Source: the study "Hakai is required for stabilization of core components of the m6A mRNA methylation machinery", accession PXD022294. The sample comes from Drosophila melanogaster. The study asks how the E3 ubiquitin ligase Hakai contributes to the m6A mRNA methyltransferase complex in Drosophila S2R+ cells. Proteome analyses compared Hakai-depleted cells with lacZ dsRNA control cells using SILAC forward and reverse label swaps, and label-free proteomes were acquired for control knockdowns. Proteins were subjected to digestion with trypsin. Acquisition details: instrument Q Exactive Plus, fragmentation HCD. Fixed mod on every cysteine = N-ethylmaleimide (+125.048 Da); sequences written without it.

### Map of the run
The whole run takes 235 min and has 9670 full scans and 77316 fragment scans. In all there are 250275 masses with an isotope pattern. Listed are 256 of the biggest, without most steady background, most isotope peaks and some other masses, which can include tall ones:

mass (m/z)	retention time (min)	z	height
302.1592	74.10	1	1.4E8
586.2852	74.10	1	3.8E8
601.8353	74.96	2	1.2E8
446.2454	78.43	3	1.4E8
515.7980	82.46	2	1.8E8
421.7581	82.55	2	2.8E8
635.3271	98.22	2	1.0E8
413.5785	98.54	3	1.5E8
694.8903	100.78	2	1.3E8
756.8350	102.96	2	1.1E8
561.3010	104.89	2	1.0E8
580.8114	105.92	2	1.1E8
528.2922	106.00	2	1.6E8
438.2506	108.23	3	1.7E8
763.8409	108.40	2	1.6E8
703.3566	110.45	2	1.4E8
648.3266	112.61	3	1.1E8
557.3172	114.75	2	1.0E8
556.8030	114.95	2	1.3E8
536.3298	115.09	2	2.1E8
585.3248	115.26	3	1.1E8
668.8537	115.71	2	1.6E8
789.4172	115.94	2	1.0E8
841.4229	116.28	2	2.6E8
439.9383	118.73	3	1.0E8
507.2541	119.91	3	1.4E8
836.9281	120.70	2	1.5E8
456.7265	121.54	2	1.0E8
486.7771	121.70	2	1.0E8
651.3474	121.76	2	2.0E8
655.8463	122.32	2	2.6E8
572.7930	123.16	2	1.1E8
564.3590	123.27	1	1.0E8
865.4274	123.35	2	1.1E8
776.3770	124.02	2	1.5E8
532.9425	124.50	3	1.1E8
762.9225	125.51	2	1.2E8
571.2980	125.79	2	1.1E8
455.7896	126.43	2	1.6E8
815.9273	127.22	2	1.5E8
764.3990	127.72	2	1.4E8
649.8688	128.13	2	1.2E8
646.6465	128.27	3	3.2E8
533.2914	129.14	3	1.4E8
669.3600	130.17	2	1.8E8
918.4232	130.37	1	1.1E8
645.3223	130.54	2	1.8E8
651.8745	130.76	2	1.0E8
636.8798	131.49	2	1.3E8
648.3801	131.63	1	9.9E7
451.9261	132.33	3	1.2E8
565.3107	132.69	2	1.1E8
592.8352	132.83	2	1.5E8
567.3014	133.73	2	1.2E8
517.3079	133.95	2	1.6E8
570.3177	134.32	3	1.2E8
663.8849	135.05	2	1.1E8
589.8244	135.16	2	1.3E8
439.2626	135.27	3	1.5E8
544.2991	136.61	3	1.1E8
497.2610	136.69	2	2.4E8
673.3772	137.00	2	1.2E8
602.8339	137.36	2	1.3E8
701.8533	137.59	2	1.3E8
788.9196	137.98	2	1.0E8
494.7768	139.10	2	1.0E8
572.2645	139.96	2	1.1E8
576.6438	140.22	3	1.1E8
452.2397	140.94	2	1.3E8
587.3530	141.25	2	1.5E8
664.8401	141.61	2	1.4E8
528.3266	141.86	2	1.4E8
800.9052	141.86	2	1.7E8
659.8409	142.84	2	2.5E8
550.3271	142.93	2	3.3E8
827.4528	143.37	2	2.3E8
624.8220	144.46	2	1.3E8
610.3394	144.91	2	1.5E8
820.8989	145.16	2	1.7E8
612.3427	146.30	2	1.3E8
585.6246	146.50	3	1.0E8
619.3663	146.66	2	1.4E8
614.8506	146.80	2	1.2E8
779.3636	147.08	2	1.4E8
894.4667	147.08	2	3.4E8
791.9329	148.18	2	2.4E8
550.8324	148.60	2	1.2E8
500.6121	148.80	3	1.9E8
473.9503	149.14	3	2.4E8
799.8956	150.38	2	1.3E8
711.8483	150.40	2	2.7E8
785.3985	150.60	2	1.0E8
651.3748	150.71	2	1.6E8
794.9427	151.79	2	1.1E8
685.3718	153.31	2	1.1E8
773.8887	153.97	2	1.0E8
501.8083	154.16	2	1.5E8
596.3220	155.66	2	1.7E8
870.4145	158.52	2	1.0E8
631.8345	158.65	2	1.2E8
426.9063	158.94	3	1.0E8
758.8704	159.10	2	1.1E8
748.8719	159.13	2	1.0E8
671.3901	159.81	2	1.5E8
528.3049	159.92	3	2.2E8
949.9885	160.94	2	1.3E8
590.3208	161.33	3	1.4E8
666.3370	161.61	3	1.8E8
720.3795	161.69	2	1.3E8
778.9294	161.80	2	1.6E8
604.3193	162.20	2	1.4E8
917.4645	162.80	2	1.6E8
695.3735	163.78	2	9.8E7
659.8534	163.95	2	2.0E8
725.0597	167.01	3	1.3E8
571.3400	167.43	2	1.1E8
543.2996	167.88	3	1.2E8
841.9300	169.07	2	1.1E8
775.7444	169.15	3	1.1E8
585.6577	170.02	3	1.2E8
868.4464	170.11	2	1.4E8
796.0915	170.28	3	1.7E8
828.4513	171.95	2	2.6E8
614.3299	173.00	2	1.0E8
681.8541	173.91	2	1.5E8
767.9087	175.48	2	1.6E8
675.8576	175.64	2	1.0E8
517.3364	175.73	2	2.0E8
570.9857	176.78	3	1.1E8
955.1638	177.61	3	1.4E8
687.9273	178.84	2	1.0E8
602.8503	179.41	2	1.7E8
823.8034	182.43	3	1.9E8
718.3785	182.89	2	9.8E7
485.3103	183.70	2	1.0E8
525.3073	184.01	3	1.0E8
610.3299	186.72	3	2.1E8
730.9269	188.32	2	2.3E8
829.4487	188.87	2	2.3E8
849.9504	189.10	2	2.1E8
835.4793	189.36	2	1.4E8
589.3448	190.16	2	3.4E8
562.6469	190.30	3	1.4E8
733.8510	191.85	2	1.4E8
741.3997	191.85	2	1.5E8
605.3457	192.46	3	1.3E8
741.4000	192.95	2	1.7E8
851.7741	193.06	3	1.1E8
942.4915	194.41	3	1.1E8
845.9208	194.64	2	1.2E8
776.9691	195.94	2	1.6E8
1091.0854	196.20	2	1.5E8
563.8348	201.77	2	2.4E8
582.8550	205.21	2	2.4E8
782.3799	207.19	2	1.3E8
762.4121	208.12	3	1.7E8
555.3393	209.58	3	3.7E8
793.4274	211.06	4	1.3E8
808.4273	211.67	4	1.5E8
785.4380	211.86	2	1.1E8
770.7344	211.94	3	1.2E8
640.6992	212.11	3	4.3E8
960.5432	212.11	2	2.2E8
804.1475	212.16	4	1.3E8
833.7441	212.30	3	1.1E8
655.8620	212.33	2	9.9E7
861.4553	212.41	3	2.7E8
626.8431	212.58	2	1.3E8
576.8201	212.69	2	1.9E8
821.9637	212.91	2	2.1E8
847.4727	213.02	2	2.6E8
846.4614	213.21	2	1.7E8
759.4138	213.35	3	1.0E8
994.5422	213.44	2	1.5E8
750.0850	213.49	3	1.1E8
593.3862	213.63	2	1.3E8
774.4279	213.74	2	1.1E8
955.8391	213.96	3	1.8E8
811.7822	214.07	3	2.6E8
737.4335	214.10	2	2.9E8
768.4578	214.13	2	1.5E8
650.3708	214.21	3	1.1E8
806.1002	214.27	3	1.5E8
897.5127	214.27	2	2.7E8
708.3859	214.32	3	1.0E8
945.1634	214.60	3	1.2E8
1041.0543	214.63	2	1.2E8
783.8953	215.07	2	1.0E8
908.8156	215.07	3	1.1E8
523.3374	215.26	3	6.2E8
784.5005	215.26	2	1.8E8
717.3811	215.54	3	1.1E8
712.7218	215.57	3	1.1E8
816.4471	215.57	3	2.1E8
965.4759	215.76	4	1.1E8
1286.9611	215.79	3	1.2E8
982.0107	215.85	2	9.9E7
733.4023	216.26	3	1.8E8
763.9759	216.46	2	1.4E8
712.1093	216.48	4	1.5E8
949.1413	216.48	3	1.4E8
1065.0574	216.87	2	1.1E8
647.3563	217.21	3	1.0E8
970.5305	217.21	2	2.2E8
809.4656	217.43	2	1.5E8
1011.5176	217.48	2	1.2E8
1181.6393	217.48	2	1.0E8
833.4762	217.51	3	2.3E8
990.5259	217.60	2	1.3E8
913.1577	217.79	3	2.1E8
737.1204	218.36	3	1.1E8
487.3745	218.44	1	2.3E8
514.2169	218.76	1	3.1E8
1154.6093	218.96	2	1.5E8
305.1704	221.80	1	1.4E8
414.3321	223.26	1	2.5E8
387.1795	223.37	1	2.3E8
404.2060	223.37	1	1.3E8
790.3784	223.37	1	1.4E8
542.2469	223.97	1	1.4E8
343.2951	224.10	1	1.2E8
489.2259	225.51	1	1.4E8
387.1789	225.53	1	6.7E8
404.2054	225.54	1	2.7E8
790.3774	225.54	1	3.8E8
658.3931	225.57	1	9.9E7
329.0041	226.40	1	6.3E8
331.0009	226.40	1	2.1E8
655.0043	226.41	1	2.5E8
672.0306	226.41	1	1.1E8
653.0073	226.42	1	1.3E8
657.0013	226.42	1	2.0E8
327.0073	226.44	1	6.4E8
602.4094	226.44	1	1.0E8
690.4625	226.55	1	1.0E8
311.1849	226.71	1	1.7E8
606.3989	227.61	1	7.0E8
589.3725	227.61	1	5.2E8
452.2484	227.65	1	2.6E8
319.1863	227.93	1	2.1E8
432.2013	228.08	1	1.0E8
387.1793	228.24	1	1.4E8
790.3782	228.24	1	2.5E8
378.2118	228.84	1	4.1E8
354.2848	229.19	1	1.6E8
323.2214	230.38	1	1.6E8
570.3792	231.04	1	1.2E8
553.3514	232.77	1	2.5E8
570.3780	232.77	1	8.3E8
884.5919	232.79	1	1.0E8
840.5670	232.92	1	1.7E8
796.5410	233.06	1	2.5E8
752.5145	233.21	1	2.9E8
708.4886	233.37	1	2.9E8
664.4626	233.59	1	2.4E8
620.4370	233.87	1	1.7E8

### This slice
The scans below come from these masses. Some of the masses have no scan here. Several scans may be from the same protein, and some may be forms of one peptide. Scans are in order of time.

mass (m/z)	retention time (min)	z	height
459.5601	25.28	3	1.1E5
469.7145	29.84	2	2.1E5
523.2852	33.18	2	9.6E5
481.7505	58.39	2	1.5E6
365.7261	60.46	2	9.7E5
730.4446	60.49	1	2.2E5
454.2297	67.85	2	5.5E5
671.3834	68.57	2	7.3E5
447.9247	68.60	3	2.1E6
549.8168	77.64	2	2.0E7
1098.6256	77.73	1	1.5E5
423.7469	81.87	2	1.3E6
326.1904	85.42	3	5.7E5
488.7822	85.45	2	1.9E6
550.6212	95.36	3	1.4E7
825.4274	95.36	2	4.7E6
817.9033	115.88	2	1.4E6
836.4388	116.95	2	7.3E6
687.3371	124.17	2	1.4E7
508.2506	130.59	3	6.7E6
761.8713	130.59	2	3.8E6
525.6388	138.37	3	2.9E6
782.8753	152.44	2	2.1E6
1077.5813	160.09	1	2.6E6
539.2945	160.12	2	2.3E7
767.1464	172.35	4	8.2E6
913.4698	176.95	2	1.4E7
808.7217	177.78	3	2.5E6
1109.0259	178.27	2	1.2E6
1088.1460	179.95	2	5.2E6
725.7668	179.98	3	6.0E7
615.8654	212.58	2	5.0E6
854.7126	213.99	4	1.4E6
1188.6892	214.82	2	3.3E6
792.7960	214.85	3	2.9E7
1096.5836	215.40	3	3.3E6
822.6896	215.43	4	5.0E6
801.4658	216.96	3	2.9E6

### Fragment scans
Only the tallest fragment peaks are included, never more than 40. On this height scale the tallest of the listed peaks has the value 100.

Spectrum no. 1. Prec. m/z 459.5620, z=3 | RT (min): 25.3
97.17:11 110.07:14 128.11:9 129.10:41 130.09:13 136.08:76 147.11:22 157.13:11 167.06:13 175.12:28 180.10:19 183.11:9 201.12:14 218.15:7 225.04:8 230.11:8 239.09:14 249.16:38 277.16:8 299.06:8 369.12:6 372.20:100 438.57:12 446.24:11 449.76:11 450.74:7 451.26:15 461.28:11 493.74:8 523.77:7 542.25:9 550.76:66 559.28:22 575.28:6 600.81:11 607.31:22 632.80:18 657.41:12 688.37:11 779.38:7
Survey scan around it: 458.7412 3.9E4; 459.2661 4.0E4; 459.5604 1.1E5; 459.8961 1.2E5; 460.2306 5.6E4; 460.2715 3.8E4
Top candidate: YLNQDPNNSRR
Estimated probability: 0.80
Other candidates: another sequence or form 0.20
Protein: Glutamate synthase [NADH] (Glts, M9NFH8), if the peptide is right
Fragment annotation: 372.20 -> y(6)²⁺ | 136.08 -> immonium Y | 550.76 -> y(9)²⁺ | 249.16 -> a(2) | 175.12 -> y(1) | 607.31 -> y(10)²⁺ | 542.25 -> y(9)-NH3²⁺ | 277.16 -> b(2) | 493.74 -> y(8)²⁺

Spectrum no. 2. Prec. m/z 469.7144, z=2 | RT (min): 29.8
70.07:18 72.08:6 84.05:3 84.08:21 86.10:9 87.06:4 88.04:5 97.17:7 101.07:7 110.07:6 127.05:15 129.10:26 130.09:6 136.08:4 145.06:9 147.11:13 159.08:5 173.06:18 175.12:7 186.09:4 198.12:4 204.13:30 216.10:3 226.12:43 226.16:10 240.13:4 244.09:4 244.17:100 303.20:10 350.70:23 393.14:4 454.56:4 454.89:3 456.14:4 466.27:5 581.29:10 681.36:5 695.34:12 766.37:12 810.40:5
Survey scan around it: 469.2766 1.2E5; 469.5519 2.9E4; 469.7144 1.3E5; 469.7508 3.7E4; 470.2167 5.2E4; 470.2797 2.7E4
Top candidate: GDANDYVGK
Estimated probability: 0.99
Protein: Glutamate synthase [NADH] (Glts, M9NFH8)
Fragment annotation: 204.13 -> y(2) | 129.10 -> y(1)-H2O | 84.08 -> immonium K-NH3 | 173.06 -> b(2) | 147.11 -> y(1) | 695.34 -> y(6) | 766.37 -> y(7) | 303.20 -> y(3) | 581.29 -> y(5) | 145.06 -> a(2) | 72.08 -> immonium V | 130.09 -> y(1)-NH3 | 466.27 -> y(4) | 88.04 -> immonium D | 393.14 -> int NDY | 456.14 -> b(5)-NH3 | 87.06 -> immonium N | 136.08 -> immonium Y | 244.09 -> b(3) | 216.10 -> a(3)

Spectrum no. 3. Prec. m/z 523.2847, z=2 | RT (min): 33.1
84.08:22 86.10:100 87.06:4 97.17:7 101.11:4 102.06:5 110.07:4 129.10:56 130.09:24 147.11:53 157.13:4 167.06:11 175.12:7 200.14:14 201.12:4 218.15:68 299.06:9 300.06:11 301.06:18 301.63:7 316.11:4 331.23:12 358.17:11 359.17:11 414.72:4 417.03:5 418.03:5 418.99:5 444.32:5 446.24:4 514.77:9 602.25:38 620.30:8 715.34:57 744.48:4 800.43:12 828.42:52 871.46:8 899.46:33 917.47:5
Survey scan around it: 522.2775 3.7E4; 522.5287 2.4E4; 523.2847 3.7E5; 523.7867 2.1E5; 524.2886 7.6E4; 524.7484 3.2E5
Top candidate: RSDNELIAK
Estimated probability: 0.99
Protein: Glutamate synthase [NADH] (Glts, M9NFH8)
Fragment annotation: 86.10 -> immonium L/I | 218.15 -> y(2) | 715.34 -> b(6) | 129.10 -> y(1)-H2O | 147.11 -> y(1) | 828.42 -> b(7) | 602.25 -> b(5) | 899.46 -> b(8) | 130.09 -> y(1)-NH3 | 84.08 -> immonium K-NH3 | 200.14 -> y(2)-H2O | 800.43 -> a(7) | 331.23 -> y(3) | 358.17 -> b(6)²⁺ | 359.17 -> b(3) | 514.77 -> parent-NH3²⁺ | 871.46 -> a(8) | 301.63 -> b(5)²⁺ | 444.32 -> y(4) | 102.06 -> immonium E | 414.72 -> b(7)²⁺ | 101.11 -> immonium K | 201.12 -> y(2)-NH3 | 87.06 -> immonium N

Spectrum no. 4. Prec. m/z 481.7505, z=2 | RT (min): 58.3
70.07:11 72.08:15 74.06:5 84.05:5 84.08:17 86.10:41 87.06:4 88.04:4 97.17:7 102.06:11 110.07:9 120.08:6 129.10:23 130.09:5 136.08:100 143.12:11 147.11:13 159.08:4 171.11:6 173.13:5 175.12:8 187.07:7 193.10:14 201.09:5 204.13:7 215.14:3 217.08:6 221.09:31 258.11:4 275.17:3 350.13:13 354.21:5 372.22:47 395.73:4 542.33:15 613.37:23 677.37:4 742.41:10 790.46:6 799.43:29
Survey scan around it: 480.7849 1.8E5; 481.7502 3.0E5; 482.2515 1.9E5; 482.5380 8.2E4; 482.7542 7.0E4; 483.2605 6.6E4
Top candidate: YGEAGLPAGK
Estimated probability: 0.99
Protein: Glutamate synthase [NADH] (Glts, M9NFH8)
Fragment annotation: 136.08 -> immonium Y | 372.22 -> y(4) | 86.10 -> immonium L/I | 221.09 -> b(2) | 799.43 -> y(9) | 129.10 -> y(1)-H2O | 613.37 -> y(7) | 84.08 -> immonium K-NH3 | 542.33 -> y(6) | 193.10 -> a(2) | 147.11 -> y(1) | 350.13 -> b(3) | 143.12 -> int GL-CO | 102.06 -> immonium E | 70.07 -> immonium P | 742.41 -> y(8) | 204.13 -> y(2) | 187.07 -> int GE | 171.11 -> int GL | 130.09 -> y(1)-NH3 | 84.05 -> immonium E-H2O | 201.09 -> int EA | 354.21 -> y(4)-H2O | 258.11 -> int GEA | 159.08 -> int GE-CO | 275.17 -> y(3)

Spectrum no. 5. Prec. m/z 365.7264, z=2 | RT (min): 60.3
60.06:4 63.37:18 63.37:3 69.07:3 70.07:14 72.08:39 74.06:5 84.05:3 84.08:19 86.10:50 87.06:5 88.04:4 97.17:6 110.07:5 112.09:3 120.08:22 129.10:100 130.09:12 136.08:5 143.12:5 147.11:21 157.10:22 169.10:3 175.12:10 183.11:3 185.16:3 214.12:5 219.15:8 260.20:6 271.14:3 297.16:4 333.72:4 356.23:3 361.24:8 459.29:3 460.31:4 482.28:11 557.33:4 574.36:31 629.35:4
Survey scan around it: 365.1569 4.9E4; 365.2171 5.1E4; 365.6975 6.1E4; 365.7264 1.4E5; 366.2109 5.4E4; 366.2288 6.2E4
Top candidate: GVNVTLK
Estimated probability: 0.99
Protein: Glutamate synthase [NADH] (Glts, M9NFH8)
Fragment annotation: 129.10 -> a(2) | 86.10 -> immonium L/I | 72.08 -> immonium V | 574.36 -> y(5) | 157.10 -> b(2) | 147.11 -> y(1) | 84.08 -> immonium K-NH3 | 130.09 -> y(1)-NH3 | 361.24 -> y(3) | 260.20 -> y(2) | 87.06 -> immonium N | 74.06 -> immonium T | 214.12 -> int VN | 460.31 -> y(4) | 557.33 -> y(5)-NH3 | 271.14 -> b(3)

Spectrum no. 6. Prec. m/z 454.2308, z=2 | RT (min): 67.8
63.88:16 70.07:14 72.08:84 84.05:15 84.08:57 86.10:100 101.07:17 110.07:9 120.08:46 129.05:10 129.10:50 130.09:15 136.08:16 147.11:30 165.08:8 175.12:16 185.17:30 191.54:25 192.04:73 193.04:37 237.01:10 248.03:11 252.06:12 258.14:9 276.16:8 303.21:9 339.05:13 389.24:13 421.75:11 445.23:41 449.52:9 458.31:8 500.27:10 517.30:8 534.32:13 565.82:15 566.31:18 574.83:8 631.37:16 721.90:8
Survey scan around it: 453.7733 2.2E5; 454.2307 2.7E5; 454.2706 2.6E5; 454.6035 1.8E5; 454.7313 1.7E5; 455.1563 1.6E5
Top candidate: QDFQLEK
Estimated probability: 0.95
Protein: Glutamate synthase [NADH] (Glts, M9NFH8)
Fragment annotation: 86.10 -> immonium L/I | 84.08 -> immonium K-NH3 | 129.10 -> y(1)-H2O | 120.08 -> immonium F | 445.23 -> parent-H2O²⁺ | 147.11 -> y(1) | 101.07 -> a(1) | 130.09 -> y(1)-NH3 | 84.05 -> immonium E-H2O | 389.24 -> y(3) | 500.27 -> y(4)-NH3 | 258.14 -> y(2)-H2O | 276.16 -> y(2) | 517.30 -> y(4)

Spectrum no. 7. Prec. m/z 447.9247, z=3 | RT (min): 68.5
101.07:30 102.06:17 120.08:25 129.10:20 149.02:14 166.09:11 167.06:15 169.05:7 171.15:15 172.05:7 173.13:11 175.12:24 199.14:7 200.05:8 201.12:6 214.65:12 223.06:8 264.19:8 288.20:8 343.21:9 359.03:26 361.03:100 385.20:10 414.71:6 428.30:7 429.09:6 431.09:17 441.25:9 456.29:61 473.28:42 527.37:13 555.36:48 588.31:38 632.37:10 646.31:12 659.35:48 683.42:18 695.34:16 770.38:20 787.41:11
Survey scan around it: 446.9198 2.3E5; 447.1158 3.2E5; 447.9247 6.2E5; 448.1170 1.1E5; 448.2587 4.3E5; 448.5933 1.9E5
Top candidate: SRVIVQADGQLR
Estimated probability: 0.99
Protein: Glutamate synthase [NADH] (Glts, M9NFH8)
Fragment annotation: 456.29 -> b(4) | 659.35 -> y(6) | 555.36 -> b(5) | 473.28 -> y(4) | 588.31 -> y(5) | 101.07 -> immonium Q | 175.12 -> y(1) | 770.38 -> y(7)-NH3 | 683.42 -> b(6) | 527.37 -> a(5) | 787.41 -> y(7) | 385.20 -> y(7)-H2O²⁺ | 343.21 -> b(3) | 288.20 -> y(2) | 428.30 -> a(4)

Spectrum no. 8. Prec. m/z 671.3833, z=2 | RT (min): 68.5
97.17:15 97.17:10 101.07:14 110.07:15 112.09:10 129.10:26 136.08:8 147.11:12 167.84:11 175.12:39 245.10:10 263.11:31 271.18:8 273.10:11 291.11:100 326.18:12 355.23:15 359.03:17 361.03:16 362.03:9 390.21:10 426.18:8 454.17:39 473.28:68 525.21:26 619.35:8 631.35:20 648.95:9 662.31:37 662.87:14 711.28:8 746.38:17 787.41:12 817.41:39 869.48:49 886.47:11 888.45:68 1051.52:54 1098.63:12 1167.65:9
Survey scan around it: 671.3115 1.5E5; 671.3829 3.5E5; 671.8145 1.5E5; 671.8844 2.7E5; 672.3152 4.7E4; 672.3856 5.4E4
The same neutral mass as scan 7, in a different charge state and at about the same time. Recurring here: that scan's y(1), y(4) and y(7).
Top candidate: SRVIVQADGQLR
Estimated probability: 0.90
Protein: Glutamate synthase [NADH] (Glts, M9NFH8)
Fragment annotation: 473.28 -> y(4) | 869.48 -> b(8) | 175.12 -> y(1) | 101.07 -> immonium Q | 662.87 -> parent-NH3²⁺ | 1098.63 -> y(10) | 787.41 -> y(7) | 326.18 -> b(3)-NH3 | 886.47 -> y(8) | 112.09 -> immonium R-NH3 | 1167.65 -> b(11) | 271.18 -> y(2)-NH3

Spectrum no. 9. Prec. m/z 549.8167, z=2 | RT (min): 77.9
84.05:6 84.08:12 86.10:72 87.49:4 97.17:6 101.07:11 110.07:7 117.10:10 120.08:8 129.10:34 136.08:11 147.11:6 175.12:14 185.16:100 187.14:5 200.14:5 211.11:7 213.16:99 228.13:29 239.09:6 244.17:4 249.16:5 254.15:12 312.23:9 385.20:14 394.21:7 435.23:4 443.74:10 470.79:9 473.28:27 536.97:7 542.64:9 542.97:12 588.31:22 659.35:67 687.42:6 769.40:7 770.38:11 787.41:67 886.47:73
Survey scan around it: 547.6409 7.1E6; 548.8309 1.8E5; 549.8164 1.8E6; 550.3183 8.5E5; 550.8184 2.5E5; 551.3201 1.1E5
Relative to scan 8, the neutral mass is about 243.13 Da lighter. Recurring here: that scan's y(1), y(4), y(7) and y(8).
Top candidate: VIVQADGQLR
Estimated probability: 0.99
Protein: Glutamate synthase [NADH] (Glts, M9NFH8)
Fragment annotation: 185.16 -> a(2) | 213.16 -> b(2) | 886.47 -> y(8) | 86.10 -> immonium L/I | 787.41 -> y(7) | 659.35 -> y(6) | 228.13 -> int VQ | 473.28 -> y(4) | 588.31 -> y(5) | 385.20 -> y(7)-H2O²⁺ | 175.12 -> y(1) | 770.38 -> y(7)-NH3 | 101.07 -> immonium Q | 443.74 -> y(8)²⁺ | 312.23 -> b(3) | 394.21 -> y(7)²⁺ | 769.40 -> y(7)-H2O | 84.05 -> immonium Q-NH3 | 200.14 -> int VQ-CO | 435.23 -> y(8)-NH3²⁺

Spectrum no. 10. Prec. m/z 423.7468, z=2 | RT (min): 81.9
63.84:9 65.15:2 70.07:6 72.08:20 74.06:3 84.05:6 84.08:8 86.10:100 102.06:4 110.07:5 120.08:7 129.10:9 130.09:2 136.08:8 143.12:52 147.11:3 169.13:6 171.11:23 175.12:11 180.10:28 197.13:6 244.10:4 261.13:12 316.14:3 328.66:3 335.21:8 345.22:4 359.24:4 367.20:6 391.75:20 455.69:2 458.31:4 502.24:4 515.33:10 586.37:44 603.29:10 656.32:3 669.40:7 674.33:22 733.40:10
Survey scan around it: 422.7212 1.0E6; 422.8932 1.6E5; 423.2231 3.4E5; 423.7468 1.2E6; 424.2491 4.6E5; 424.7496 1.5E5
Top candidate: IM(+15.99)AGLGIR
Estimated probability: 0.99
Protein: Glutamate synthase [NADH] (Glts, M9NFH8)
Fragment annotation: 86.10 -> immonium L/I | 143.12 -> int GL-CO | 586.37 -> y(6) | 171.11 -> int GL | 391.75 -> parent-CH4SO²⁺ | 261.13 -> b(2) | 175.12 -> y(1) | 515.33 -> y(5) | 733.40 -> y(7) | 335.21 -> y(7)-CH4SO²⁺ | 669.40 -> y(7)-CH4SO | 367.20 -> y(7)²⁺ | 197.13 -> b(2)-CH4SO | 458.31 -> y(4) | 345.22 -> y(3)

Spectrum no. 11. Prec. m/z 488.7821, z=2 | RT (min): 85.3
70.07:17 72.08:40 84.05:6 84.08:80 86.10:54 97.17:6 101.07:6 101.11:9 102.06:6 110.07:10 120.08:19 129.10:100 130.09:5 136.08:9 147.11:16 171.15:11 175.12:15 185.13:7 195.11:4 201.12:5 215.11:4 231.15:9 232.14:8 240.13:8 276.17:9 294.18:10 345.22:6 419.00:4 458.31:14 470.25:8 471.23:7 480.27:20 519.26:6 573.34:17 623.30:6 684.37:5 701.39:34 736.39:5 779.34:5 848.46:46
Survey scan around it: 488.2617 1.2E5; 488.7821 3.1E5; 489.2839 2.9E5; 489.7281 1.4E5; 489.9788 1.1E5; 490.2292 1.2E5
Top candidate: KFQDLIGR
Estimated probability: 0.99
Protein: Glutamate synthase [NADH] (Glts, M9NFH8)
Fragment annotation: 84.08 -> immonium K-NH3 | 86.10 -> immonium L/I | 848.46 -> y(7) | 701.39 -> y(6) | 480.27 -> parent-NH3²⁺ | 120.08 -> immonium F | 573.34 -> y(5) | 175.12 -> y(1) | 458.31 -> y(4) | 101.11 -> a(1) | 276.17 -> b(2) | 232.14 -> y(2) | 84.05 -> immonium Q-NH3 | 345.22 -> y(3) | 519.26 -> b(4) | 101.07 -> immonium Q | 684.37 -> y(6)-NH3 | 215.11 -> y(2)-NH3

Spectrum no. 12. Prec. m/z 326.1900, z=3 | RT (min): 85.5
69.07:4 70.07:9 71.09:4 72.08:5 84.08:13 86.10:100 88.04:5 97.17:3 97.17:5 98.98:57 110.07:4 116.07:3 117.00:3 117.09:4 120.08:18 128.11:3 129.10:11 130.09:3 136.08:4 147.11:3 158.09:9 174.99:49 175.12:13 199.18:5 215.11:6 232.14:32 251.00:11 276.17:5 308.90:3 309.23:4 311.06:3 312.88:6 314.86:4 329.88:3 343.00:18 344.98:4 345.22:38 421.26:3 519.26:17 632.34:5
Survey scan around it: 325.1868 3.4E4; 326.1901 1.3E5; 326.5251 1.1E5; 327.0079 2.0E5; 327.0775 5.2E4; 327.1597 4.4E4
Same neutral mass as scan 11, in a different charge state and at about the same time. Recurring here: scan 11's b(2), b(4), y(1), y(2) and y(3).
Top candidate: KFQDLIGR
Estimated probability: 0.99
Protein: Glutamate synthase [NADH] (Glts, M9NFH8)
Fragment annotation: 86.10 -> immonium L/I | 345.22 -> y(3) | 232.14 -> y(2) | 120.08 -> immonium F | 519.26 -> b(4) | 175.12 -> y(1) | 84.08 -> immonium K-NH3 | 158.09 -> y(1)-NH3 | 215.11 -> y(2)-NH3 | 88.04 -> immonium D | 632.34 -> b(5) | 276.17 -> b(2)

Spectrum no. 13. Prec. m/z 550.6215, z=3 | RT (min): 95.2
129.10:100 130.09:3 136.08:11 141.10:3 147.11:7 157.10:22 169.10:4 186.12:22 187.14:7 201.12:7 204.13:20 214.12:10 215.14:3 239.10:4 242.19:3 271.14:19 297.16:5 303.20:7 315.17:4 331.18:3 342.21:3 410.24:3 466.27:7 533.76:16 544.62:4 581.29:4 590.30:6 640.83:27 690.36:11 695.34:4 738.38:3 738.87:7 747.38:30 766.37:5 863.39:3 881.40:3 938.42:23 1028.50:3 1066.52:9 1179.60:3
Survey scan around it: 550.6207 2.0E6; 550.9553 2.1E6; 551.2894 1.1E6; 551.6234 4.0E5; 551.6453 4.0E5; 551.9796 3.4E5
Relative to scan 2, this peptide measures about 711.43 Da heavier. Recurring here: that scan's y(1), y(2), y(3), y(4), y(5), y(6) and y(7).
Top candidate: GVNVTLKGDANDYVGK
Estimated probability: 0.99
Protein: Glutamate synthase [NADH] (Glts, M9NFH8)
Fragment annotation: 129.10 -> a(2) | 747.38 -> y(14)²⁺ | 640.83 -> y(12)²⁺ | 938.42 -> y(9) | 157.10 -> b(2) | 186.12 -> y(2)-H2O | 204.13 -> y(2) | 271.14 -> b(3) | 533.76 -> y(10)²⁺ | 136.08 -> immonium Y | 690.36 -> y(13)²⁺ | 214.12 -> int VN | 1066.52 -> y(10) | 303.20 -> y(3) | 201.12 -> int VT | 738.87 -> y(14)-NH3²⁺ | 187.14 -> int TL-CO | 147.11 -> y(1) | 466.27 -> y(4) | 590.30 -> y(11)²⁺ | 297.16 -> int NVT-H2O | 766.37 -> y(7) | 315.17 -> int NVT | 695.34 -> y(6) | 544.62 -> parent-H2O³⁺ | 581.29 -> y(5) | 242.19 -> int LK | 881.40 -> y(8) | 1179.60 -> y(11) | 130.09 -> y(1)-NH3 | 738.38 -> y(14)-H2O²⁺ | 215.14 -> int TL | 863.39 -> y(8)-H2O

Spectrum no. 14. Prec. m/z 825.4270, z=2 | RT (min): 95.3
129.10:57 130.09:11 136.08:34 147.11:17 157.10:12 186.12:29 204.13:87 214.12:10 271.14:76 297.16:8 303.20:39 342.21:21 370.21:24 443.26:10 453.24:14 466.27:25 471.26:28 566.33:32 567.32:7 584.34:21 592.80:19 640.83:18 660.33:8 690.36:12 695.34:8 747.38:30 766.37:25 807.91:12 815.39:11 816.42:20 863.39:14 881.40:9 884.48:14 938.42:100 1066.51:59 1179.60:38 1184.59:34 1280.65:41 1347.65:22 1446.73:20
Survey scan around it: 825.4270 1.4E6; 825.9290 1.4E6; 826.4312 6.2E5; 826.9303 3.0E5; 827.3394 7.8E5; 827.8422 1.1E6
The same neutral mass as scan 13, in a different charge state and at about the same time. Recurring here: that scan's y(7), y(8), y(9), y(10), y(11), y(12)²⁺, y(13)²⁺ and y(14)²⁺.
Top candidate: GVNVTLKGDANDYVGK
Estimated probability: 0.99
Protein: Glutamate synthase [NADH] (Glts, M9NFH8)
Fragment annotation: 938.42 -> y(9) | 204.13 -> y(2) | 271.14 -> b(3) | 1066.51 -> y(10) | 129.10 -> a(2) | 1280.65 -> y(12) | 303.20 -> y(3) | 1179.60 -> y(11) | 136.08 -> immonium Y | 1184.59 -> b(12) | 566.33 -> b(6)-H2O | 747.38 -> y(14)²⁺ | 186.12 -> y(2)-H2O | 471.26 -> b(5) | 766.37 -> y(7) | 466.27 -> y(4) | 370.21 -> b(4) | 1347.65 -> b(13) | 342.21 -> a(4) | 584.34 -> b(6) | 1446.73 -> b(14) | 816.42 -> parent-H2O²⁺ | 592.80 -> b(12)²⁺ | 640.83 -> y(12)²⁺ | 147.11 -> y(1) | 884.48 -> b(9) | 863.39 -> y(8)-H2O | 453.24 -> b(5)-H2O | 157.10 -> b(2) | 690.36 -> y(13)²⁺ | 130.09 -> y(1)-NH3 | 214.12 -> int VN | 443.26 -> a(5) | 881.40 -> y(8) | 695.34 -> y(6)

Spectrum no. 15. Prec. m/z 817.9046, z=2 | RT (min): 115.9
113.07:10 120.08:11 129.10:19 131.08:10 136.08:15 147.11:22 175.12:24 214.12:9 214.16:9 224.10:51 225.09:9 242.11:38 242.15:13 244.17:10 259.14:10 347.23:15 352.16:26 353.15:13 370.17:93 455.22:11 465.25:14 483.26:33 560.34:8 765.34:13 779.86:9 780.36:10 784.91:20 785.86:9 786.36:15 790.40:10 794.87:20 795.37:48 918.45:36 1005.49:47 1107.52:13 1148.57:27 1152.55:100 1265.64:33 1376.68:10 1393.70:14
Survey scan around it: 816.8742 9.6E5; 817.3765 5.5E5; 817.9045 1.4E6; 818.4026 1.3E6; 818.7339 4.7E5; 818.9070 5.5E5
Top candidate: unassigned

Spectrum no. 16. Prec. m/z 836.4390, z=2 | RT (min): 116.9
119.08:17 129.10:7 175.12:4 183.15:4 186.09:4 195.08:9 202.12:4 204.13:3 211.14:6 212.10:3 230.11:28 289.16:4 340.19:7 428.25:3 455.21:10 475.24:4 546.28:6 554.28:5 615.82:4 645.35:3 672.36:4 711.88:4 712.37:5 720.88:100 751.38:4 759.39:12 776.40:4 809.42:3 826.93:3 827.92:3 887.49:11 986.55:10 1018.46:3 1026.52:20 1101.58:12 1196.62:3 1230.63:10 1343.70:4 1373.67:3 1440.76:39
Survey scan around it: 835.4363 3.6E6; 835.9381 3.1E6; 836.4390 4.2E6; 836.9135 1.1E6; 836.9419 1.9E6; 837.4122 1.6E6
Top candidate: VAKELLDNWAEAQGK
Estimated probability: 0.90
Protein: Glutamate synthase [NADH] (Glts, M9NFH8)
Fragment annotation: 129.10 -> y(1)-H2O | 751.38 -> y(13)²⁺ | 827.92 -> parent-NH3²⁺ | 1018.46 -> y(9) | 428.25 -> b(4) | 1373.67 -> y(12) | 204.13 -> y(2)

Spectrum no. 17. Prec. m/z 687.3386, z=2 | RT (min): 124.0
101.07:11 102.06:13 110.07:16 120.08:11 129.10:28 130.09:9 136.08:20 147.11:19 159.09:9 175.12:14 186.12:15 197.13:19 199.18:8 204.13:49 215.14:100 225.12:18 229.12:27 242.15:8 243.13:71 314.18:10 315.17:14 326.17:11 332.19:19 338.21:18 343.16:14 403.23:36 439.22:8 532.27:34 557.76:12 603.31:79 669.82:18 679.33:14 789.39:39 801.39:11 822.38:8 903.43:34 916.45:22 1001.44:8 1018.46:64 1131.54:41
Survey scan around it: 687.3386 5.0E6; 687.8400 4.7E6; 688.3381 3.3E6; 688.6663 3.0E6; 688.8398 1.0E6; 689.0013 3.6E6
Top candidate: ELLDNWAEAQGK
Estimated probability: 0.99
Protein: Glutamate synthase [NADH] (Glts, M9NFH8)
Fragment annotation: 215.14 -> a(2) | 603.31 -> y(6) | 243.13 -> b(2) | 1018.46 -> y(9) | 204.13 -> y(2) | 1131.54 -> y(10) | 789.39 -> y(7) | 403.23 -> y(4) | 903.43 -> y(8) | 532.27 -> y(5) | 129.10 -> y(1)-H2O | 229.12 -> int LD | 147.11 -> y(1) | 332.19 -> y(3) | 338.21 -> b(3)-H2O | 225.12 -> b(2)-H2O | 186.12 -> y(2)-H2O | 315.17 -> y(3)-NH3 | 343.16 -> int LDN | 102.06 -> a(1) | 557.76 -> y(10)-NH3²⁺ | 101.07 -> immonium Q | 314.18 -> y(3)-H2O | 130.09 -> y(1)-NH3 | 159.09 -> immonium W | 1001.44 -> y(9)-NH3

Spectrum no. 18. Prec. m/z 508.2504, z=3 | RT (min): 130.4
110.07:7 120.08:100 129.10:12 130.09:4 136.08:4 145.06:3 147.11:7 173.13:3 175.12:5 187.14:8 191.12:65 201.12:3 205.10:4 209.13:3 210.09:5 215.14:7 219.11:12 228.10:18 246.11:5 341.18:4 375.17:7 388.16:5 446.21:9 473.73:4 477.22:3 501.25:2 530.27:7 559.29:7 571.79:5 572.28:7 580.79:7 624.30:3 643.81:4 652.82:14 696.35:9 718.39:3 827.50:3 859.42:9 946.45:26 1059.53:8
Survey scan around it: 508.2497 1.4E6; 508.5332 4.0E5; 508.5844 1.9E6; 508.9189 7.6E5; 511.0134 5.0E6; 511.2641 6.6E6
Top candidate: AFGSTLSYHIACK
Estimated probability: 0.99
Protein: Glutamate synthase [NADH] (Glts, M9NFH8)
Fragment annotation: 120.08 -> immonium F | 191.12 -> a(2) | 946.45 -> y(7) | 228.10 -> int GST-H2O | 652.82 -> y(11)²⁺ | 219.11 -> b(2) | 129.10 -> y(1)-H2O | 696.35 -> y(5) | 859.42 -> y(6) | 446.21 -> y(3) | 1059.53 -> y(8) | 187.14 -> int TL-CO | 147.11 -> y(1) | 375.17 -> y(2) | 530.27 -> y(8)²⁺ | 559.29 -> y(4) | 580.79 -> y(9)²⁺ | 110.07 -> immonium H | 215.14 -> int TL | 572.28 -> y(9)-NH3²⁺ | 246.11 -> int GST | 388.16 -> int SYH | 571.79 -> y(9)-H2O²⁺ | 643.81 -> y(11)-H2O²⁺ | 473.73 -> y(7)²⁺ | 205.10 -> int FG | 130.09 -> y(1)-NH3 | 136.08 -> immonium Y | 201.12 -> int LS | 173.13 -> int LS-CO | 624.30 -> y(10)²⁺ | 145.06 -> int GS | 501.25 -> int LSYH

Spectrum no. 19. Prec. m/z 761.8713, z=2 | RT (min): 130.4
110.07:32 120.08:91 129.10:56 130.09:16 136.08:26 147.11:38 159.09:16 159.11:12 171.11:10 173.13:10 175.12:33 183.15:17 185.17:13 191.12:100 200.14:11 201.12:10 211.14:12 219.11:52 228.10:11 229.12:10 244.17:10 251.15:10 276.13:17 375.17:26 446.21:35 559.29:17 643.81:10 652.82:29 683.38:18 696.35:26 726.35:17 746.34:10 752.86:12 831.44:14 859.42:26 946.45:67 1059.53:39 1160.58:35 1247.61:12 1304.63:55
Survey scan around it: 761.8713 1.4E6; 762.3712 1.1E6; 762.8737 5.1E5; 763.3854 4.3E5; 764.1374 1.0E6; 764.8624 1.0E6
The same neutral mass as scan 18, in a different charge state and at about the same time. The peaks in common include scan 18's y(2), y(3), y(4), y(5), y(6), y(7), y(8) and y(11)²⁺.
Top candidate: AFGSTLSYHIACK
Estimated probability: 0.99
Protein: Glutamate synthase [NADH] (Glts, M9NFH8)
Fragment annotation: 191.12 -> a(2) | 120.08 -> immonium F | 946.45 -> y(7) | 129.10 -> y(1)-H2O | 1304.63 -> y(11) | 219.11 -> b(2) | 1059.53 -> y(8) | 147.11 -> y(1) | 446.21 -> y(3) | 1160.58 -> y(9) | 110.07 -> immonium H | 652.82 -> y(11)²⁺ | 859.42 -> y(6) | 375.17 -> y(2) | 696.35 -> y(5) | 136.08 -> immonium Y | 726.35 -> y(12)²⁺ | 276.13 -> b(3) | 559.29 -> y(4) | 130.09 -> y(1)-NH3 | 752.86 -> parent-H2O²⁺ | 1247.61 -> y(10) | 251.15 -> int HI | 643.81 -> y(11)-H2O²⁺ | 173.13 -> int LS-CO | 201.12 -> int LS

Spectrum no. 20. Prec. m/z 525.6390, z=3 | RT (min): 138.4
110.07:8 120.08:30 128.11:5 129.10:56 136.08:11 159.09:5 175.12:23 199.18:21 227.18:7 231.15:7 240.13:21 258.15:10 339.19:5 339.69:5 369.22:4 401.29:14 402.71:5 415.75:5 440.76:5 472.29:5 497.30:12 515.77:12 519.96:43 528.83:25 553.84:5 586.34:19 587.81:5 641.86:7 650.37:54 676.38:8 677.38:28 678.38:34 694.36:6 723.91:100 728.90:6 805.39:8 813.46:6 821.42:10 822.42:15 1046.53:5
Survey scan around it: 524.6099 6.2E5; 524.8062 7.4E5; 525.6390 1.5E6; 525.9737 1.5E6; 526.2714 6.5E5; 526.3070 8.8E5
Top candidate: KFQDLIGRTDLLR
Estimated probability: 0.99
Protein: Glutamate synthase [NADH] (Glts, M9NFH8)
Fragment annotation: 723.91 -> y(12)²⁺ | 650.37 -> y(11)²⁺ | 519.96 -> parent-NH3³⁺ | 120.08 -> immonium F | 528.83 -> y(9)²⁺ | 175.12 -> y(1) | 199.18 -> int LI-CO | 586.34 -> y(10)²⁺ | 401.29 -> y(3) | 227.18 -> int LI | 641.86 -> y(11)-NH3²⁺ | 813.46 -> y(7)-NH3 | 415.75 -> y(7)²⁺ | 472.29 -> y(8)²⁺ | 587.81 -> b(10)²⁺

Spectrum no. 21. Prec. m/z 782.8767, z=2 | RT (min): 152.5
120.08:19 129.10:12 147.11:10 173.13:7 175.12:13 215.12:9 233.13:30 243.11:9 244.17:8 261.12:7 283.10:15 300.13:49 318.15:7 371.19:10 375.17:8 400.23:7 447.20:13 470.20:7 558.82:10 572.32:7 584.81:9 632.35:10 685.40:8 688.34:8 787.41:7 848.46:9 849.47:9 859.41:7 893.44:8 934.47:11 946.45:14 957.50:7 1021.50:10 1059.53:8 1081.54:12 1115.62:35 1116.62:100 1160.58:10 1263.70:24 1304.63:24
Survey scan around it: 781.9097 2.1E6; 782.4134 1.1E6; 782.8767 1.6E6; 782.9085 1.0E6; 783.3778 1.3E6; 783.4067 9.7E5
Relative to scan 18, the neutral mass is about 42.01 Da heavier. Recurring here: scan 18's y(1), y(2), y(6), y(7) and y(8). Shifted by that mass: scan 18's b(2) to 261.12.
Top candidate: (+42.01)-AFGSTLSYHIACK
Estimated probability: 0.80
Other candidates: another sequence or form 0.20
Protein: Glutamate synthase [NADH] (Glts, M9NFH8), if the peptide is right
Fragment annotation: 233.13 -> a(2) | 1304.63 -> y(11) | 120.08 -> immonium F | 946.45 -> y(7) | 129.10 -> y(1)-H2O | 1160.58 -> y(9) | 147.11 -> y(1) | 243.11 -> b(2)-H2O | 688.34 -> b(7)-H2O | 375.17 -> y(2) | 1059.53 -> y(8) | 318.15 -> b(3) | 859.41 -> y(6) | 261.12 -> b(2)

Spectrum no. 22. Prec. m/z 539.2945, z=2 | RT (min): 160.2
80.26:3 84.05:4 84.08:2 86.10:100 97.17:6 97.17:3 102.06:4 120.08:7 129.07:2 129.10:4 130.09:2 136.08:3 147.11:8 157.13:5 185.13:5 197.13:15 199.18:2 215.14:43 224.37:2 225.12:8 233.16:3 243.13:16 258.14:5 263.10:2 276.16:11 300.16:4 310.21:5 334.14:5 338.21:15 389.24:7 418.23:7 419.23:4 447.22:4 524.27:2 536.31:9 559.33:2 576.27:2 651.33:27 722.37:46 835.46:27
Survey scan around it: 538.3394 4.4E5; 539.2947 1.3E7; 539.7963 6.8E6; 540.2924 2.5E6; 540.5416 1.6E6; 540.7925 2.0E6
Top candidate: ELLADFIEK
Estimated probability: 0.99
Protein: Glutamate synthase [NADH] (Glts, M9NFH8)
Fragment annotation: 86.10 -> immonium L/I | 722.37 -> y(6) | 215.14 -> a(2) | 835.46 -> y(7) | 651.33 -> y(5) | 243.13 -> b(2) | 338.21 -> b(3)-H2O | 276.16 -> y(2) | 536.31 -> y(4) | 147.11 -> y(1) | 225.12 -> b(2)-H2O | 120.08 -> immonium F | 389.24 -> y(3) | 418.23 -> y(7)²⁺ | 334.14 -> int ADF | 157.13 -> int LA-CO | 258.14 -> y(2)-H2O | 185.13 -> int LA | 447.22 -> int LADF | 102.06 -> a(1) | 300.16 -> int LAD | 129.10 -> y(1)-H2O | 84.05 -> immonium E-H2O | 130.09 -> y(1)-NH3 | 84.08 -> immonium K-NH3 | 524.27 -> b(5)-H2O | 263.10 -> int DF

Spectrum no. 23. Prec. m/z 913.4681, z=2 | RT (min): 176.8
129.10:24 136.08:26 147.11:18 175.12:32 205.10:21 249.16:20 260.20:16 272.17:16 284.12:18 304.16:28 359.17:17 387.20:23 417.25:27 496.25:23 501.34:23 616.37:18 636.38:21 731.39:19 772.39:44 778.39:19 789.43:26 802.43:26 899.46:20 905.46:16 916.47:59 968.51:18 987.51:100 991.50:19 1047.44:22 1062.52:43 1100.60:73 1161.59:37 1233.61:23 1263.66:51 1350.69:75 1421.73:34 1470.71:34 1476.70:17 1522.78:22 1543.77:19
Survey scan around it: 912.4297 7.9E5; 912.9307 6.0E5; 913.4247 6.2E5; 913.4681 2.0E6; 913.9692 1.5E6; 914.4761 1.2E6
Top candidate: FGVTASYLANADDLQIK
Estimated probability: 0.99
Protein: Glutamate synthase [NADH] (Glts, M9NFH8)
Fragment annotation: 987.51 -> y(9) | 1350.69 -> y(12) | 1100.60 -> y(10) | 916.47 -> y(8) | 1263.66 -> y(11) | 1421.73 -> y(13) | 304.16 -> b(3) | 136.08 -> immonium Y | 802.43 -> y(7) | 129.10 -> y(1)-H2O | 387.20 -> b(4)-H2O | 501.34 -> y(4) | 1522.78 -> y(14) | 205.10 -> b(2) | 899.46 -> y(8)-NH3 | 731.39 -> y(6) | 147.11 -> y(1) | 616.37 -> y(5) | 260.20 -> y(2)
Probable second peptide in the scan: VTM(+15.99)ENSDEIMQILER, 2+, precursor 912.43. Ions: 175.12 -> y(1) | 417.25 -> y(3) | 789.43 -> y(6) | 1233.61 -> y(10) | 1476.70 -> y(12)

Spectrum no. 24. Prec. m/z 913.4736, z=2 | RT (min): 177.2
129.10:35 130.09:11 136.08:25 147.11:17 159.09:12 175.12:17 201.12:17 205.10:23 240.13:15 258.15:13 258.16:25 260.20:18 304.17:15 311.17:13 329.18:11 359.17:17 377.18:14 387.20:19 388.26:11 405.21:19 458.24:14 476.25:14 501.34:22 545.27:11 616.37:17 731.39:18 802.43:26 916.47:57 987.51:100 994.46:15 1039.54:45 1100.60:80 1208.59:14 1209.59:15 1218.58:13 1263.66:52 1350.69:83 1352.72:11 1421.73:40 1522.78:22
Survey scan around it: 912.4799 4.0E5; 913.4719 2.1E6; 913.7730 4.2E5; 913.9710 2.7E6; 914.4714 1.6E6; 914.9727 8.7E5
The same precursor as scan 23 and at about the same time. The peaks in common include that scan's y(7), y(8), y(9), y(10), y(11), y(12), y(13) and y(14).
Top candidate: FGVTASYLANADDLQIK
Estimated probability: 0.99
Protein: Glutamate synthase [NADH] (Glts, M9NFH8)
Fragment annotation: 987.51 -> y(9) | 1350.69 -> y(12) | 1100.60 -> y(10) | 916.47 -> y(8) | 1263.66 -> y(11) | 1421.73 -> y(13) | 129.10 -> y(1)-H2O | 802.43 -> y(7) | 136.08 -> immonium Y | 205.10 -> b(2) | 501.34 -> y(4) | 1522.78 -> y(14) | 387.20 -> b(4)-H2O | 405.21 -> b(4) | 260.20 -> y(2) | 731.39 -> y(6) | 147.11 -> y(1) | 201.12 -> int VT | 616.37 -> y(5) | 304.17 -> b(3) | 240.13 -> int GVT-H2O | 458.24 -> b(5)-H2O | 476.25 -> b(5) | 258.15 -> int GVT | 329.18 -> int GVTA | 545.27 -> b(6)-H2O | 388.26 -> y(3) | 130.09 -> y(1)-NH3

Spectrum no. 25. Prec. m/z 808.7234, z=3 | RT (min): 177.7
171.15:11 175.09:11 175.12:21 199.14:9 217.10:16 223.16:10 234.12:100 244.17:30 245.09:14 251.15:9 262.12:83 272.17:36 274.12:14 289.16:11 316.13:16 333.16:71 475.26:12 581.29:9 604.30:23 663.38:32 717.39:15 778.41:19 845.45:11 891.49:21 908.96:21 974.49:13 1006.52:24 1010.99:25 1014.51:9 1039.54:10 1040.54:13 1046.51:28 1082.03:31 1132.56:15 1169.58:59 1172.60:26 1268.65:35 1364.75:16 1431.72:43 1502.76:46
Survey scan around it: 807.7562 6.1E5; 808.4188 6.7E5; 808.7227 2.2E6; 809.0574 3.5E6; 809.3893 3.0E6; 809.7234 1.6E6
Top candidate: NFAAGM(+15.99)SGGIAYVYDLDGSFKPK
Estimated probability: 0.99
Protein: Glutamate synthase [NADH] (Glts, M9NFH8)
Fragment annotation: 234.12 -> a(2) | 262.12 -> b(2) | 333.16 -> b(3) | 1169.58 -> y(10) | 1502.76 -> y(13) | 1431.72 -> y(12) | 1268.65 -> y(11) | 663.38 -> y(6) | 1082.03 -> y(21)²⁺ | 244.17 -> y(2) | 1046.51 -> y(20)²⁺ | 1010.99 -> y(19)²⁺ | 1006.52 -> y(9) | 891.49 -> y(8) | 908.96 -> y(17)²⁺ | 778.41 -> y(7) | 316.13 -> b(3)-NH3 | 245.09 -> b(2)-NH3 | 1014.51 -> y(20)-CH4SO²⁺

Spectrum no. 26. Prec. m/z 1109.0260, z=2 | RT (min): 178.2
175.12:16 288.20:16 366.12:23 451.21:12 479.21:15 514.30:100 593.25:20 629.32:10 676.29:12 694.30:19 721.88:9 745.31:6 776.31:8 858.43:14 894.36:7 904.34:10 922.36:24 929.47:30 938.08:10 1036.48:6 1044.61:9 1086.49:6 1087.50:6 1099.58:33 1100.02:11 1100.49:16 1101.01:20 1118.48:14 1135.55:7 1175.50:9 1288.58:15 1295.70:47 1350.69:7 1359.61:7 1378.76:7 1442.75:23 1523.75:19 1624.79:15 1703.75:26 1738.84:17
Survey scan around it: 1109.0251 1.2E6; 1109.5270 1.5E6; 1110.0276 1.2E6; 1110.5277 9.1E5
Top candidate: CHLNTCPVGIATQDPELR
Estimated probability: 0.99
Protein: Glutamate synthase [NADH] (Glts, M9NFH8)
Fragment annotation: 514.30 -> y(4) | 1295.70 -> y(12) | 1099.58 -> y(10) | 929.47 -> y(8) | 1703.75 -> b(14) | 922.36 -> b(6) | 366.12 -> b(2) | 593.25 -> b(4) | 1523.75 -> y(13) | 694.30 -> b(5) | 1738.84 -> y(15) | 288.20 -> y(2) | 175.12 -> y(1) | 1288.58 -> b(10) | 479.21 -> b(3) | 1624.79 -> y(14) | 858.43 -> y(7) | 1118.48 -> b(8) | 676.29 -> b(5)-H2O | 451.21 -> a(3) | 1100.02 -> parent-H2O²⁺ | 904.34 -> b(6)-H2O | 629.32 -> y(5) | 1175.50 -> b(9) | 894.36 -> a(6) | 1359.61 -> b(11)

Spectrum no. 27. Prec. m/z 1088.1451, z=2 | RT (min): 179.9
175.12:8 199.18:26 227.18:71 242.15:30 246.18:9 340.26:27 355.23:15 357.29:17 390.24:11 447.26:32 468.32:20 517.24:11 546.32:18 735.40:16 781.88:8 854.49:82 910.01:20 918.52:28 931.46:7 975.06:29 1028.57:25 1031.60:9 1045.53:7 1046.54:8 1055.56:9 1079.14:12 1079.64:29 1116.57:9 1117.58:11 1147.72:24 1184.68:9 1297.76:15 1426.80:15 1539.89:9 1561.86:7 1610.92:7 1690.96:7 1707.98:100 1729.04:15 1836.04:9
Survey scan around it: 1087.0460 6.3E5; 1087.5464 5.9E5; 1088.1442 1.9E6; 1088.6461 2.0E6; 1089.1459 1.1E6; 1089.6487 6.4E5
Top candidate: LLLQPALELRPGTNIVGGSVK
Estimated probability: 0.99
Protein: Glutamate synthase [NADH] (Glts, M9NFH8)
Fragment annotation: 1707.98 -> y(17) | 854.49 -> y(17)²⁺ | 227.18 -> b(2) | 447.26 -> y(5) | 242.15 -> int LQ | 975.06 -> y(19)²⁺ | 1079.64 -> parent-NH3²⁺ | 918.52 -> y(18)²⁺ | 340.26 -> b(3) | 199.18 -> a(2) | 1028.57 -> y(11) | 1147.72 -> b(10) | 910.01 -> y(18)-NH3²⁺ | 468.32 -> b(4) | 546.32 -> y(6) | 1426.80 -> y(14) | 355.23 -> int LLQ | 1729.04 -> b(16) | 1297.76 -> y(13) | 1079.14 -> parent-H2O²⁺ | 390.24 -> y(4) | 246.18 -> y(2) | 1836.04 -> y(18) | 1031.60 -> y(20)²⁺ | 1184.68 -> y(12) | 1539.89 -> y(15) | 1690.96 -> y(17)-NH3 | 1610.92 -> y(16)

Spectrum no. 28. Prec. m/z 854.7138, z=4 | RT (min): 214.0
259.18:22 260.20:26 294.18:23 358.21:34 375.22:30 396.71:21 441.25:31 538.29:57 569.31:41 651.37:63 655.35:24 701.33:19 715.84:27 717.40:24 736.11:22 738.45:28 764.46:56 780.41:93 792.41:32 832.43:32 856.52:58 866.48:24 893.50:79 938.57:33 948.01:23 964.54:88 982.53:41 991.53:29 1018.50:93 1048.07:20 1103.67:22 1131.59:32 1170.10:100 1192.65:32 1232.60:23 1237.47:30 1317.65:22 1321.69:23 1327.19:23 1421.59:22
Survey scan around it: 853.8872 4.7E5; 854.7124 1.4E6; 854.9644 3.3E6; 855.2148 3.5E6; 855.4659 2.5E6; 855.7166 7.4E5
Top candidate: KSVPGVGLISPPPHHDIYSIEDLAELIYDLK
Estimated probability: 0.90
Protein: Glutamate synthase [NADH] (Glts, M9NFH8)
Fragment annotation: 1170.10 -> b(22)²⁺ | 780.41 -> b(22)³⁺ | 964.54 -> y(8) | 893.50 -> y(7) | 651.37 -> y(5) | 538.29 -> y(4) | 764.46 -> y(6) | 982.53 -> b(19)-H2O²⁺ | 938.57 -> b(10) | 1192.65 -> y(10) | 375.22 -> y(3) | 991.53 -> b(19)²⁺ | 738.45 -> b(8) | 260.20 -> y(2) | 866.48 -> b(17)²⁺ | 948.01 -> b(18)²⁺ | 1321.69 -> y(11) | 1048.07 -> b(20)²⁺

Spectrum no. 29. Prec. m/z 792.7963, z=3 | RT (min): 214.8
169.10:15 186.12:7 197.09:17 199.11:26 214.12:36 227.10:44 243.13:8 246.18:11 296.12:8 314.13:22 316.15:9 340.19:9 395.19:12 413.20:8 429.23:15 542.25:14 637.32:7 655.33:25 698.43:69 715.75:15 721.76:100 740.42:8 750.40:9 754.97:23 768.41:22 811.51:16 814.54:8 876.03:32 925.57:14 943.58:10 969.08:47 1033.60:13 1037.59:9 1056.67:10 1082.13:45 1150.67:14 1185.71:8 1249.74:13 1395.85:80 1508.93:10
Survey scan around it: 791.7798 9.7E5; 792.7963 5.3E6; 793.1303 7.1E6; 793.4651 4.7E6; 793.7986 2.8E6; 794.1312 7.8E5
Top candidate: VNPESVELLPLEIEKDVLLVK
Estimated probability: 0.99
Protein: Glutamate synthase [NADH] (Glts, M9NFH8)
Fragment annotation: 721.76 -> y(19)³⁺ | 1395.85 -> y(12) | 698.43 -> y(12)²⁺ | 969.08 -> y(17)²⁺ | 1082.13 -> y(19)²⁺ | 227.10 -> int PE | 214.12 -> b(2) | 876.03 -> y(15)²⁺ | 199.11 -> int PE-CO | 655.33 -> int PESVEL | 754.97 -> y(13)²⁺ | 314.13 -> int PES | 197.09 -> b(2)-NH3 | 811.51 -> y(14)²⁺ | 429.23 -> int SVEL | 925.57 -> y(16)²⁺ | 542.25 -> int PESVE | 1033.60 -> y(18)²⁺ | 246.18 -> y(2) | 943.58 -> y(8) | 1508.93 -> y(13) | 1056.67 -> y(9) | 316.15 -> int ESV | 340.19 -> int PLE | 413.20 -> int PESV | 1185.71 -> y(10) | 814.54 -> y(7) | 296.12 -> int PES-H2O | 243.13 -> int EL | 186.12 -> a(2)

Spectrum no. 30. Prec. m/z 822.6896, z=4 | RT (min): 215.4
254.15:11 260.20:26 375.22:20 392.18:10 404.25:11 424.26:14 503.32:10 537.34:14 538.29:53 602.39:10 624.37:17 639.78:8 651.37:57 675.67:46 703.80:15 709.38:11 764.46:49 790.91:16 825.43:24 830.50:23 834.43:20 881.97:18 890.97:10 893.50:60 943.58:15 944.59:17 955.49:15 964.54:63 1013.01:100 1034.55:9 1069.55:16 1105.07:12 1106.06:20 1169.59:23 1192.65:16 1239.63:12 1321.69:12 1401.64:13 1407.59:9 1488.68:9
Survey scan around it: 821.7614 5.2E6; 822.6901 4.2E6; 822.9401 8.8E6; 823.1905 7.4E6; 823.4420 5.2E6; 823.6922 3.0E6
Relative to scan 28, this peptide measures about 128.10 Da lighter. Recurring here: that scan's y(3), y(4), y(5), y(6), y(7), y(8), y(10) and y(11). Moved by the same mass, divided by the ion's charge: scan 28's b(22)²⁺ to 1106.06 (b(21)²⁺ here).
Top candidate: SVPGVGLISPPPHHDIYSIEDLAELIYDLK
Estimated probability: 0.90
Protein: Glutamate synthase [NADH] (Glts, M9NFH8)
Fragment annotation: 964.54 -> y(8) | 893.50 -> y(7) | 651.37 -> y(5) | 538.29 -> y(4) | 764.46 -> y(6) | 260.20 -> y(2) | 834.43 -> y(14)-NH3²⁺ | 1106.06 -> b(21)²⁺ | 375.22 -> y(3) | 1192.65 -> y(10) | 424.26 -> int PGVGL | 537.34 -> int PGVGLI | 1321.69 -> y(11) | 1239.63 -> y(21)²⁺ | 254.15 -> int VPG | 890.97 -> y(15)-NH3²⁺ | 392.18 -> int DIY | 1034.55 -> y(28)³⁺

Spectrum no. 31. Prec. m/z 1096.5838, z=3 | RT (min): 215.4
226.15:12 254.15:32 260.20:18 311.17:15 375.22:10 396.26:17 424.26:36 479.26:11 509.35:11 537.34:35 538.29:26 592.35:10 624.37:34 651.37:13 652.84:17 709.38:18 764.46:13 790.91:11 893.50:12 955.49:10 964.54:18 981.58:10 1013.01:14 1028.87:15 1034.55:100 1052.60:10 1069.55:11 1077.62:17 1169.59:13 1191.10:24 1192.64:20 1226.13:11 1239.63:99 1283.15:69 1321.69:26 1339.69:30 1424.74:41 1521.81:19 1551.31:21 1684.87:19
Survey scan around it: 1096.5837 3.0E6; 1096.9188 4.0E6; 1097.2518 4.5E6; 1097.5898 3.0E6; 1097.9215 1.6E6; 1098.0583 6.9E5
The same neutral mass as scan 30, at another charge and at about the same time. Recurring here: that scan's y(5), y(6), y(7), y(8), y(10), y(11), y(21)²⁺ and y(28)³⁺.
Top candidate: SVPGVGLISPPPHHDIYSIEDLAELIYDLK
Estimated probability: 0.90
Protein: Glutamate synthase [NADH] (Glts, M9NFH8)
Fragment annotation: 1034.55 -> y(28)³⁺ | 1239.63 -> y(21)²⁺ | 1283.15 -> y(22)²⁺ | 1424.74 -> y(25)²⁺ | 424.26 -> int PGVGL | 537.34 -> int PGVGLI | 254.15 -> int VPG | 1339.69 -> y(23)²⁺ | 1321.69 -> y(11) | 538.29 -> y(4) | 1191.10 -> y(20)²⁺ | 1551.31 -> y(28)²⁺ | 1192.64 -> y(10) | 1684.87 -> y(14) | 1521.81 -> y(13) | 964.54 -> y(8) | 260.20 -> y(2) | 709.38 -> y(12)-NH3²⁺ | 652.84 -> y(11)-NH3²⁺ | 1077.62 -> y(9) | 311.17 -> int PGVG | 651.37 -> y(5) | 764.46 -> y(6) | 893.50 -> y(7) | 479.26 -> b(6)-H2O | 375.22 -> y(3) | 592.35 -> b(7)-H2O

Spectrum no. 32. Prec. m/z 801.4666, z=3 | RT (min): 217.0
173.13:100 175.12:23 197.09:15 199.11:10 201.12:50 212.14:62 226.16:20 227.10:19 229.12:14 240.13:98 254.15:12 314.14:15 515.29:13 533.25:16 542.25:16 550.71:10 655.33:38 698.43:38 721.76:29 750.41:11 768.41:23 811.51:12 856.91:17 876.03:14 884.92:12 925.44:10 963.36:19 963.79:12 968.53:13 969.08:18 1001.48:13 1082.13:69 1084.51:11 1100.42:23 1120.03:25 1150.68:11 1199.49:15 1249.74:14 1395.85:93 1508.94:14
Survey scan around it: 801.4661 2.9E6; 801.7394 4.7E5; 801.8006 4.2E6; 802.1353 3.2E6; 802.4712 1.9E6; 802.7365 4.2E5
Top candidate: (+26.02)-VNPESVELLPLEIEKDVLLVK
Estimated probability: 0.35
Other candidates: another sequence or form 0.65
Protein: Glutamate synthase [NADH] (Glts, M9NFH8), if the peptide is right
Fragment annotation: 240.13 -> b(2) | 1395.85 -> y(12) | 1082.13 -> y(19)²⁺ | 212.14 -> a(2) | 655.33 -> int PESVEL | 698.43 -> y(12)²⁺ | 721.76 -> y(19)³⁺ | 969.08 -> y(17)²⁺ | 542.25 -> int PESVE | 314.14 -> int PES | 1508.94 -> y(13) | 876.03 -> y(15)²⁺ | 811.51 -> y(14)²⁺

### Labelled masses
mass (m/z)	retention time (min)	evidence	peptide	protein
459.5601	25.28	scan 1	YLNQDPNNSRR (uncertain)	Glts, if the peptide is right
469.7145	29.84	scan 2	GDANDYVGK	Glts
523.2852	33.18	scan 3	RSDNELIAK	Glts
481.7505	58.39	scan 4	YGEAGLPAGK	Glts
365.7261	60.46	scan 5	GVNVTLK	Glts
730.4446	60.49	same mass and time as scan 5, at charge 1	GVNVTLK	Glts
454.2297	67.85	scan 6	QDFQLEK	Glts
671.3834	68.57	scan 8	SRVIVQADGQLR	Glts
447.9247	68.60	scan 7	SRVIVQADGQLR	Glts
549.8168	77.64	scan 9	VIVQADGQLR	Glts
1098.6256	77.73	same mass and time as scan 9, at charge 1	VIVQADGQLR	Glts
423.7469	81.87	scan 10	IM(+15.99)AGLGIR	Glts
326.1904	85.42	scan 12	KFQDLIGR	Glts
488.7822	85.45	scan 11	KFQDLIGR	Glts
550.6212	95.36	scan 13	GVNVTLKGDANDYVGK	Glts
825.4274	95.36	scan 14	GVNVTLKGDANDYVGK	Glts
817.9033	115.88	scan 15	no label	-
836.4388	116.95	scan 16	VAKELLDNWAEAQGK	Glts
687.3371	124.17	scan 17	ELLDNWAEAQGK	Glts
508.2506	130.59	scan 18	AFGSTLSYHIACK	Glts
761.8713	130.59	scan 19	AFGSTLSYHIACK	Glts
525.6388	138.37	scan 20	KFQDLIGRTDLLR	Glts
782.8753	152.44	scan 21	(+42.01)-AFGSTLSYHIACK (uncertain)	Glts, if the peptide is right
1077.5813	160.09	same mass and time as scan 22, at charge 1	ELLADFIEK	Glts
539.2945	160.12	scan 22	ELLADFIEK	Glts
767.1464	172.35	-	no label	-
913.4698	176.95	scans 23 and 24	FGVTASYLANADDLQIK	Glts
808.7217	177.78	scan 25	NFAAGM(+15.99)SGGIAYVYDLDGSFKPK	Glts
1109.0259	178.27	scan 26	CHLNTCPVGIATQDPELR	Glts
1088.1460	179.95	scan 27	LLLQPALELRPGTNIVGGSVK	Glts
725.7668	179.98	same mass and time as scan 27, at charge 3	LLLQPALELRPGTNIVGGSVK	Glts
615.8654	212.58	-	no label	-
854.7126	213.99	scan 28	KSVPGVGLISPPPHHDIYSIEDLAELIYDLK	Glts
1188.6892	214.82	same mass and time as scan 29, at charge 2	VNPESVELLPLEIEKDVLLVK	Glts
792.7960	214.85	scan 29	VNPESVELLPLEIEKDVLLVK	Glts
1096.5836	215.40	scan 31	SVPGVGLISPPPHHDIYSIEDLAELIYDLK	Glts
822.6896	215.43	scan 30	SVPGVGLISPPPHHDIYSIEDLAELIYDLK	Glts
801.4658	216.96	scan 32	(+26.02)-VNPESVELLPLEIEKDVLLVK (only a guess)	Glts, if the peptide is right

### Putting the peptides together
- Scans 2, 3, 4, 5, 6, 7, 8, 9, 10, 11, 12, 13, 14, 16, 17, 18, 19, 20, 22, 23, 24, 25, 26, 27, 28, 29, 30 and 31: 22 peptides of Glutamate synthase [NADH] (Glts, M9NFH8). These scans cover residues 1016-1032, 1059-1089, 1164-1175, 1209-1226, 1250-1270, 1286-1322, 1346-1368, 1389-1404, 1488-1540 and 1545-1559 of its 2115 residues. Scans 1, 21 and 32 may belong here too.